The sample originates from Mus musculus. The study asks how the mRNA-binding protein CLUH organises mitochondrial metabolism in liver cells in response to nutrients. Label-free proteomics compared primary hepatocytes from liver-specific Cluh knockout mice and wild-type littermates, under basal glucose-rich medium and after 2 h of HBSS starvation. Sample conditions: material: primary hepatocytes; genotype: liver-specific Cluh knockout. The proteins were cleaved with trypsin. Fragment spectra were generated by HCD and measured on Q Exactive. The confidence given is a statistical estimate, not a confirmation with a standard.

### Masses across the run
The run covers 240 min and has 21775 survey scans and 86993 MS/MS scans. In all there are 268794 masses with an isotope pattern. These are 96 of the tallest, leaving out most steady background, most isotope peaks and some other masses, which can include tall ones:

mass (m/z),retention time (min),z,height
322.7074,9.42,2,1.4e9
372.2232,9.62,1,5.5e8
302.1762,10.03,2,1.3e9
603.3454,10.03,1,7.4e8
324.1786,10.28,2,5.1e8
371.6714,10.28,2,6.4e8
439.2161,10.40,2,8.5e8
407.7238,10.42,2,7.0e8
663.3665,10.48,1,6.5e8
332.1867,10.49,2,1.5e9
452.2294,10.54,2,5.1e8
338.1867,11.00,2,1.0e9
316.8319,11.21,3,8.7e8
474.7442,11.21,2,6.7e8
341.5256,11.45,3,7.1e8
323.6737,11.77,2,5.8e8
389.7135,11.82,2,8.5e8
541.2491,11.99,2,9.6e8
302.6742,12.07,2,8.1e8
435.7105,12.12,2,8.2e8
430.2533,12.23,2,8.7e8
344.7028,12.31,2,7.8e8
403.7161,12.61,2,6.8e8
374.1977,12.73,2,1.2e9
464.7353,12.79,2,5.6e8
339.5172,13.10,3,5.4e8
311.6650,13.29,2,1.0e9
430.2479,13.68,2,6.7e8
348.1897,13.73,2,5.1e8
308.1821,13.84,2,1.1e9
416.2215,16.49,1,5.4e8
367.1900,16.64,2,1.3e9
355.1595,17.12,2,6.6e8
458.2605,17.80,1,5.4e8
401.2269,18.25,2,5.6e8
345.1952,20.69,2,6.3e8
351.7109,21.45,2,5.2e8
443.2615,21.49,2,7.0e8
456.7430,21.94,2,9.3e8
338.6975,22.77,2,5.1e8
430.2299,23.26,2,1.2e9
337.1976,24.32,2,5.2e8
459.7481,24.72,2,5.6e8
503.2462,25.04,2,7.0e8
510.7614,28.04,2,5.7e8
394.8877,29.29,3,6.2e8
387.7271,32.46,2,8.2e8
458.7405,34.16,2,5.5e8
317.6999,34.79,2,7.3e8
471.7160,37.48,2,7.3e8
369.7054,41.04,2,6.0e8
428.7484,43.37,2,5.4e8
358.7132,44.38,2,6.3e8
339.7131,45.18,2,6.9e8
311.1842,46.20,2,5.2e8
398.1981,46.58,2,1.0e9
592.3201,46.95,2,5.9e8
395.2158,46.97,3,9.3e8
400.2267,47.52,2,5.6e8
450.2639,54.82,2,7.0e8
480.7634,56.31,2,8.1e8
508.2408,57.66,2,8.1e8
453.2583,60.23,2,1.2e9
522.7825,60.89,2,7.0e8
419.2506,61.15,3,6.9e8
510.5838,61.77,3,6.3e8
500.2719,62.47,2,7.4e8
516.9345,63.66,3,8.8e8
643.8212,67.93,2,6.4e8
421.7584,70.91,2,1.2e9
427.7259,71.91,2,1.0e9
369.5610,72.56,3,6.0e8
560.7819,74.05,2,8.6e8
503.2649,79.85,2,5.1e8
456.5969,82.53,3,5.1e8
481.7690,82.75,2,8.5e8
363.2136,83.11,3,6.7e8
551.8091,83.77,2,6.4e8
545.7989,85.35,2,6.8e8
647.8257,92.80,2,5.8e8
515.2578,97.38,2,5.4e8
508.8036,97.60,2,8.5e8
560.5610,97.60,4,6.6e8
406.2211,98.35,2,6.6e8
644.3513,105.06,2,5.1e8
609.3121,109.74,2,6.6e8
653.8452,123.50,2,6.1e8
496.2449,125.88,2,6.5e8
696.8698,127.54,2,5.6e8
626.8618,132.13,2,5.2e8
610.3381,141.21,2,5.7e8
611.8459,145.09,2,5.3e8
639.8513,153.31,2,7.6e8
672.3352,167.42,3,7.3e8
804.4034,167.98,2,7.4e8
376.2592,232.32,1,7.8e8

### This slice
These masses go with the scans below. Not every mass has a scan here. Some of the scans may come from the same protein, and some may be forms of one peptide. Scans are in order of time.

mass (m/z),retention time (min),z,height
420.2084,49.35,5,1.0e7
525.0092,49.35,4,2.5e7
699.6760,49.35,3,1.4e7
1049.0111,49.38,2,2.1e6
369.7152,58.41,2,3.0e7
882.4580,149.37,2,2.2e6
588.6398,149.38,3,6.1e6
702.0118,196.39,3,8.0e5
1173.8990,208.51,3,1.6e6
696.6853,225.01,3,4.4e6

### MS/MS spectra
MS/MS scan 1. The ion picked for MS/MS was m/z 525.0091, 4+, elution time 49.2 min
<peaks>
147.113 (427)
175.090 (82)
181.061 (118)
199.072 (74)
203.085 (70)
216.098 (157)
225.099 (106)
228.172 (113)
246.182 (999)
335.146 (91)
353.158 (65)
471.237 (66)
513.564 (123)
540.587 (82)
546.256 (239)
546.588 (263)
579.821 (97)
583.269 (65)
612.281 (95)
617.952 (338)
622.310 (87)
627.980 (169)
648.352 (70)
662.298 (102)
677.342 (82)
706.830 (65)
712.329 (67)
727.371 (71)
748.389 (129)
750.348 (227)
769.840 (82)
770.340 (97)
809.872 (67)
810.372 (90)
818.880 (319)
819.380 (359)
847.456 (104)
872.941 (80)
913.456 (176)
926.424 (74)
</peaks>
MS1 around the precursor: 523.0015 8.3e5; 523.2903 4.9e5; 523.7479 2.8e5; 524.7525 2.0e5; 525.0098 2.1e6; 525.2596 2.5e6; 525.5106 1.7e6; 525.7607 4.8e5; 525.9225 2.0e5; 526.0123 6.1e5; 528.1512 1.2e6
Peaks accounted for: 147.113 [y1 +K] | 246.182 [y2 +V] | 579.821 [y9^2] | 648.352 [y10^2 +H] | 872.941 [y15^2] | 627.980 [y16^3 +H] | 471.237 [y16^4] | 216.098 [b2 +SQ] | 353.158 [b3 +H] | 769.840 [b13^2] | 513.564 [b13^3] | 819.380 [b14^2 +V] | 546.588 [b14^3] | 926.424 [b16^2 +VD] | 617.952 [b16^3] | 228.172 [y2-H2O] | 199.072 [b2-NH3] | 335.146 [b3-H2O] | 810.372 [b14-H2O^2] | 225.099 [int(HS)] | 770.340 [b13^2 M+1]
Candidate peptides:
1. SQHSSSTSHWRQEVVDVK [fairly high]
Source protein: Endoplasmic reticulum aminopeptidase 1 (Erap1, Q9EQH2)

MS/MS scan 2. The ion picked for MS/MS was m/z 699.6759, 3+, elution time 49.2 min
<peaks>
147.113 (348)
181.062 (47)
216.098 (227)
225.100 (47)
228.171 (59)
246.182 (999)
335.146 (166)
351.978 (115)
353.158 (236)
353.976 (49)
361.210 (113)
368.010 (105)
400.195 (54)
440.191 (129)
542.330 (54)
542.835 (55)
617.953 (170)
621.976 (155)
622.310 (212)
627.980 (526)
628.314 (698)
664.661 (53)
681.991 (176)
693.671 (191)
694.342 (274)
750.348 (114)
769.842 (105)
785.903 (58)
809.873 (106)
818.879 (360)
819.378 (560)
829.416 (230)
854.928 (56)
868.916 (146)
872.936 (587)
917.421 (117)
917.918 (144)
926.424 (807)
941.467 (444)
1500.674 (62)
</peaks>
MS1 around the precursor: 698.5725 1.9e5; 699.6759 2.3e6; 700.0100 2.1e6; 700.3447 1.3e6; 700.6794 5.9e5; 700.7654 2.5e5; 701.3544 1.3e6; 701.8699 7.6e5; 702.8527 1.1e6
The same neutral mass as scan 1, in a different charge state and at about the same time. The peaks in common include that scan's b3, b13^2, b14^2, b16^2, y1, y2, y15^2 and y16^3.
Peaks accounted for: 147.113 [y1 +K] | 246.182 [y2 +V] | 361.210 [y3 +D] | 785.903 [y13^2] | 829.416 [y14^2 +S] | 872.936 [y15^2 +S] | 941.467 [y16^2 +H] | 627.980 [y16^3] | 216.098 [b2 +SQ] | 353.158 [b3 +H] | 440.191 [b4 +S] | 769.842 [b13^2] | 819.378 [b14^2 +V] | 868.916 [b15^2 +V] | 926.424 [b16^2 +D] | 228.171 [y2-H2O] | 335.146 [b3-H2O] | 917.421 [b16-H2O^2] | 917.918 [b16-NH3^2] | 693.671 [prec-H2O^3] | 225.100 [int(HS)] | 628.314 [y16^3 M+1]
Candidate peptides:
1. SQHSSSTSHWRQEVVDVK [high]
Source protein: Endoplasmic reticulum aminopeptidase 1 (Erap1, Q9EQH2)

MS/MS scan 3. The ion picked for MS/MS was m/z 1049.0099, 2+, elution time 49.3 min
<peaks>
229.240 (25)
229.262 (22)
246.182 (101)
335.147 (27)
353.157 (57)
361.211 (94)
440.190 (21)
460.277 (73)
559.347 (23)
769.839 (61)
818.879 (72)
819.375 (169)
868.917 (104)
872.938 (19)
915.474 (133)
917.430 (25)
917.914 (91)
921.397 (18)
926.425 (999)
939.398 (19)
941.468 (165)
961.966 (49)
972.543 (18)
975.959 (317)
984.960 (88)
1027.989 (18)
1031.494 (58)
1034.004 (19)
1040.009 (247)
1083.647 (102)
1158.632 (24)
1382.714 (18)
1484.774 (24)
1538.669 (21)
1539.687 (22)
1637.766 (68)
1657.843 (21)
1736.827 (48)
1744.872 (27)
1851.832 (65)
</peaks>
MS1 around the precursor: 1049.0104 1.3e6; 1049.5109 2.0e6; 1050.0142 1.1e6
The same neutral mass as scan 2, in a different charge state and at about the same time. Recurring here: scan 2's b13^2, b14^2, b15^2, b16^2, y2, y3, y15^2 and y16^2.
Peaks accounted for: 246.182 [y2 +VK] | 361.211 [y3 +D] | 460.277 [y4 +V] | 559.347 [y5 +V] | 972.543 [y8 +RQE] | 1158.632 [y9 +W] | 1382.714 [y11 +SH] | 1657.843 [y14 +SST] | 1744.872 [y15 +S] | 872.938 [y15^2] | 941.468 [y16^2 +H] | 353.157 [b3 +SQH] | 440.190 [b4 +S] | 939.398 [b9] | 1538.669 [b13] | 769.839 [b13^2] | 1637.766 [b14 +V] | 819.375 [b14^2] | 1736.827 [b15 +V] | 868.917 [b15^2] | 1851.832 [b16 +D] | 926.425 [b16^2] | 975.959 [b17^2 +V] | 335.147 [b3-H2O] | 921.397 [b9-H2O] | 917.430 [b16-H2O^2] | 917.914 [b16-NH3^2] | 1040.009 [prec-H2O^2]
Candidate peptides:
1. SQHSSSTSHWRQEVVDVK [high]
Source protein: Endoplasmic reticulum aminopeptidase 1 (Erap1, Q9EQH2)

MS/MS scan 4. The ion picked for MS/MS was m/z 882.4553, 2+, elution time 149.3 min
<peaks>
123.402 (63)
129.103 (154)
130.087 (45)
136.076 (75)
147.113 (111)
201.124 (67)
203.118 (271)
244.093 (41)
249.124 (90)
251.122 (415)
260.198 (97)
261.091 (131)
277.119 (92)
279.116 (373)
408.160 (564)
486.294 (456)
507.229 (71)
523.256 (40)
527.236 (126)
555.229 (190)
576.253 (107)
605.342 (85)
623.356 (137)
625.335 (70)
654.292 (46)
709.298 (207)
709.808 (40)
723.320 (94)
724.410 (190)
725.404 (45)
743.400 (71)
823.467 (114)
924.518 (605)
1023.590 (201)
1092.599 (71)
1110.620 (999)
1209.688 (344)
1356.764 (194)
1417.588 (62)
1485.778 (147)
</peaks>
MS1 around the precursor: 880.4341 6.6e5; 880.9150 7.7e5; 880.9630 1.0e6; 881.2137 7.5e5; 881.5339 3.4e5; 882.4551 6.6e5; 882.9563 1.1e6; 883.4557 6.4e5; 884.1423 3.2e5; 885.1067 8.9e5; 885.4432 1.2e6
Peaks accounted for: 147.113 [y1 +K] | 260.198 [y2 +L] | 486.294 [y4 +PE] | 623.356 [y5 +H] | 724.410 [y6 +T] | 823.467 [y7 +V] | 924.518 [y8 +T] | 1023.590 [y9 +V] | 1110.620 [y10 +S] | 1209.688 [y11 +V] | 605.342 [y11^2] | 1356.764 [y12 +F] | 1485.778 [y13 +E] | 743.400 [y13^2] | 279.116 [b2 +FM] | 408.160 [b3 +E] | 555.229 [b4 +F] | 654.292 [b5 +V] | 129.103 [y1-H2O] | 130.087 [y1-NH3] | 1092.599 [y10-H2O] | 723.320 [b6-H2O] | 251.122 [a2] | 527.236 [a4] | 201.124 [int(VT)] | 249.124 [int(EF-CO)] | 261.091 [int(ME)] | 277.119 [int(EF)] | 507.229 [int(MEFV)]
Candidate peptides:
1. FMEFVSVTVTHPELK [high]
Source protein: Endoplasmic reticulum aminopeptidase 1 (Erap1, Q9EQH2)

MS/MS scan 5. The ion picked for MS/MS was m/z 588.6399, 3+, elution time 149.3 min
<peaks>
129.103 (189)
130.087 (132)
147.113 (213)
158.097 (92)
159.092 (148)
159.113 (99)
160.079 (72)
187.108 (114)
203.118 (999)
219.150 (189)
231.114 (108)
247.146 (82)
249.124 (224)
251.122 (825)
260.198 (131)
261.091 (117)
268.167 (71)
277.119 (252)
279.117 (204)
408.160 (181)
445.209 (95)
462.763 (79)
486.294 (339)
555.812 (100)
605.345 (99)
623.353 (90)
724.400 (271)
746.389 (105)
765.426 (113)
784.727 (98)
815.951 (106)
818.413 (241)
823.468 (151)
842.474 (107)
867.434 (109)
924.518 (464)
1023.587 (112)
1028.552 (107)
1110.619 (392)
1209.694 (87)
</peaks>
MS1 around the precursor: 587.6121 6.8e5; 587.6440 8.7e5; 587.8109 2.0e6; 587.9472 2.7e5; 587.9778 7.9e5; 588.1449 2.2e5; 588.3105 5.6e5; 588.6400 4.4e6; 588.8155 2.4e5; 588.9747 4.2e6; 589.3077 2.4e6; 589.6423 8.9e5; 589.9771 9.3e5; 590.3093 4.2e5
The same neutral mass as scan 4, at another charge and at about the same time. The peaks in common include scan 4's y5, y6, y7, y8, y9, y10, y11 and y11^2.
Peaks accounted for: 147.113 [y1 +K] | 260.198 [y2 +L] | 486.294 [y4 +PE] | 623.353 [y5 +H] | 724.400 [y6 +T] | 823.468 [y7 +V] | 924.518 [y8 +T] | 462.763 [y8^2] | 1023.587 [y9 +V] | 1110.619 [y10 +S] | 555.812 [y10^2] | 1209.694 [y11 +V] | 605.345 [y11^2] | 279.117 [b2 +FM] | 408.160 [b3 +E] | 129.103 [y1-H2O] | 130.087 [y1-NH3] | 251.122 [a2] | 159.113 [int(VS-CO)] | 187.108 [int(VS)] | 219.150 [int(FV-CO)] | 247.146 [int(FV)] | 249.124 [int(EF-CO)] | 261.091 [int(ME)] | 277.119 [int(EF)]
Candidate peptides:
1. FMEFVSVTVTHPELK [high]
Source protein: Endoplasmic reticulum aminopeptidase 1 (Erap1, Q9EQH2)

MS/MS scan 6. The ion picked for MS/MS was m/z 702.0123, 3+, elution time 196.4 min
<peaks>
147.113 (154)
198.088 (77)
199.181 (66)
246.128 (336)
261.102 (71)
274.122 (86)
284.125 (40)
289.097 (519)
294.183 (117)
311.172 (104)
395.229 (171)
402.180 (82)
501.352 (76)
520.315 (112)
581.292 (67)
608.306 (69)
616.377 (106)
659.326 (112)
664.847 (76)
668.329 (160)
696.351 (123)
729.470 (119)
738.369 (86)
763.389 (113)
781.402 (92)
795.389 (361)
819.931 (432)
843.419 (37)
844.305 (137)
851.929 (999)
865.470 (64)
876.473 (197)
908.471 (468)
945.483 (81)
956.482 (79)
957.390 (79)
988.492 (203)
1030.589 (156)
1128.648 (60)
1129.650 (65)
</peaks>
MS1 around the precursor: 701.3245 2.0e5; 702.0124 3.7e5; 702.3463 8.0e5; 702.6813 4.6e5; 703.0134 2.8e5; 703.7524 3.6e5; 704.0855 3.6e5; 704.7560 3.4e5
Peaks accounted for: 147.113 [y1 +K] | 294.183 [y2 +F] | 395.229 [y3 +T] | 581.292 [y5 +AD] | 668.329 [y6 +S] | 781.402 [y7 +L] | 608.306 [y10^2 +RDY] | 664.847 [y11^2 +L] | 738.369 [y12^2 +M(ox)] | 795.389 [y13^2 +N] | 851.929 [y14^2 +L] | 908.471 [y15^2 +I] | 988.492 [y16^2 +C(cam)] | 659.326 [y16^3] | 289.097 [b3 +GAC(cam)] | 402.180 [b4 +I] | 763.389 [y7-H2O] | 819.931 [y14-CH4SO^2] | 843.419 [y14-NH3^2] | 876.473 [y15-CH4SO^2] | 956.482 [y16-CH4SO^2] | 261.102 [a3] | 246.128 [int(C(cam)I-CO)] | 274.122 [int(C(cam)I)]
Candidate peptides:
1. GAC(cam)ILNM(ox)LRDYLSADTFK [high]
Source protein: Endoplasmic reticulum aminopeptidase 1 (Erap1, Q9EQH2)

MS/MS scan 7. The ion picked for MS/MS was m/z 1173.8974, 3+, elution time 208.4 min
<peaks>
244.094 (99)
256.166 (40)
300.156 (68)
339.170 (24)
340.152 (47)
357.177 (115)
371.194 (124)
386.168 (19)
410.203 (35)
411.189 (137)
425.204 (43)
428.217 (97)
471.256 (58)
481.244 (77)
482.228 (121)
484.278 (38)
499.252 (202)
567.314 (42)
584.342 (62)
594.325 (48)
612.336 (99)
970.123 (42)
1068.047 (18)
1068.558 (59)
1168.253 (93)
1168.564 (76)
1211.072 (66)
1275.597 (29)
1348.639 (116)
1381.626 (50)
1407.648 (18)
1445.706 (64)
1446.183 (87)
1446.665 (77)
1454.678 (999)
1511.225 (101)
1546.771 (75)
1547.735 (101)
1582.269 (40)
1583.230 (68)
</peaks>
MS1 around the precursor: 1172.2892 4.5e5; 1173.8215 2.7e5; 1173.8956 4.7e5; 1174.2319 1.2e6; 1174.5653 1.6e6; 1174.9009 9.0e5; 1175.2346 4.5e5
Peaks accounted for: 425.204 [y3 +YDK] | 1211.072 [y21^2] | 1348.639 [y23^2 +FQ] | 1454.678 [y25^2 +PD] | 1511.225 [y26^2 +I] | 1582.269 [y28^2 +AA] | 244.094 [b2 +QD] | 357.177 [b3 +L] | 428.217 [b4 +A] | 499.252 [b5 +A] | 612.336 [b6 +I] | 339.170 [b3-H2O] | 340.152 [b3-NH3] | 410.203 [b4-H2O] | 411.189 [b4-NH3] | 481.244 [b5-H2O] | 482.228 [b5-NH3] | 594.325 [b6-H2O] | 1168.564 [b11-H2O] | 471.256 [a5] | 584.342 [a6] | 256.166 [int(LAA)] | 300.156 [int(DLA)] | 371.194 [int(DLAA)]
Candidate peptides:
1. QDLAAIPDFQSGAMENWGLTTYRESSLLYDK [fairly high]
Source protein: Endoplasmic reticulum aminopeptidase 1 (Erap1, Q9EQH2)

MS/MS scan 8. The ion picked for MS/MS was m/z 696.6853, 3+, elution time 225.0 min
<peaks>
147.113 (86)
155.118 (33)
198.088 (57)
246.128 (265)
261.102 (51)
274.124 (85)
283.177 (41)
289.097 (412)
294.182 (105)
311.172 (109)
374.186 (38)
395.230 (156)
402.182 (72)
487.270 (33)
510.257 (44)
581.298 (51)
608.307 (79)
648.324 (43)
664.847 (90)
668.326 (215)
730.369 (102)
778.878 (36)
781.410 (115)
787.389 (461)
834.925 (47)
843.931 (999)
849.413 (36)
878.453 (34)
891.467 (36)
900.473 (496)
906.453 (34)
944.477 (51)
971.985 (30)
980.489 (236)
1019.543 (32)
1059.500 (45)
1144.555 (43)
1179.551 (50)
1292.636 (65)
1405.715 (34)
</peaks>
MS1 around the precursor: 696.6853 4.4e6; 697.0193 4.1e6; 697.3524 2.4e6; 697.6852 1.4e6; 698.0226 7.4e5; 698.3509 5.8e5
Compared with scan 6, the neutral mass is about 15.98 Da lighter. Recurring here: that scan's y1, y2, y3, y5, y6, y7, y10^2 and y11^2. Shifted by that mass, divided by the ion's charge: that scan's y12^2 to 730.369, y13^2 to 787.389, y14^2 to 843.931, y15^2 to 900.473, y16^2 to 980.489.
Peaks accounted for: 147.113 [y1 +K] | 294.182 [y2 +F] | 395.230 [y3 +T] | 510.257 [y4 +D] | 581.298 [y5 +A] | 668.326 [y6 +S] | 781.410 [y7 +L] | 944.477 [y8 +Y] | 1059.500 [y9 +D] | 608.307 [y10^2 +R] | 664.847 [y11^2 +L] | 730.369 [y12^2 +M] | 787.389 [y13^2 +N] | 843.931 [y14^2 +L] | 900.473 [y15^2 +I] | 980.489 [y16^2 +C(cam)] | 289.097 [b3 +GAC(cam)] | 402.182 [b4 +I] | 1144.555 [b10] | 778.878 [y13-NH3^2] | 834.925 [y14-H2O^2] | 891.467 [y15-H2O^2] | 261.102 [a3] | 374.186 [a4] | 246.128 [int(C(cam)I-CO)] | 274.124 [int(C(cam)I)]
Candidate peptides:
1. GAC(cam)ILNMLRDYLSADTFK [fairly high]
Source protein: Endoplasmic reticulum aminopeptidase 1 (Erap1, Q9EQH2)

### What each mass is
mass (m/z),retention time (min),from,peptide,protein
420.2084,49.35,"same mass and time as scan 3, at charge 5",SQHSSSTSHWRQEVVDVK,Erap1
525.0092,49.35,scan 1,SQHSSSTSHWRQEVVDVK,Erap1
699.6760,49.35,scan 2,SQHSSSTSHWRQEVVDVK,Erap1
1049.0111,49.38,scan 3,SQHSSSTSHWRQEVVDVK,Erap1
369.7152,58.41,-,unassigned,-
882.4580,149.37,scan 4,FMEFVSVTVTHPELK,Erap1
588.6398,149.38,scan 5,FMEFVSVTVTHPELK,Erap1
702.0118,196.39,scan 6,GAC(cam)ILNM(ox)LRDYLSADTFK,Erap1
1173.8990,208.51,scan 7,QDLAAIPDFQSGAMENWGLTTYRESSLLYDK,Erap1
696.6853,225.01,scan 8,GAC(cam)ILNMLRDYLSADTFK,Erap1

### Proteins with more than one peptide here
- Scans 1, 2, 3, 4, 5, 6, 7 and 8: 4 peptides of Endoplasmic reticulum aminopeptidase 1 (Erap1, Q9EQH2). These scans cover residues 295-325, 370-384, 430-447 and 490-507 of its 930 residues.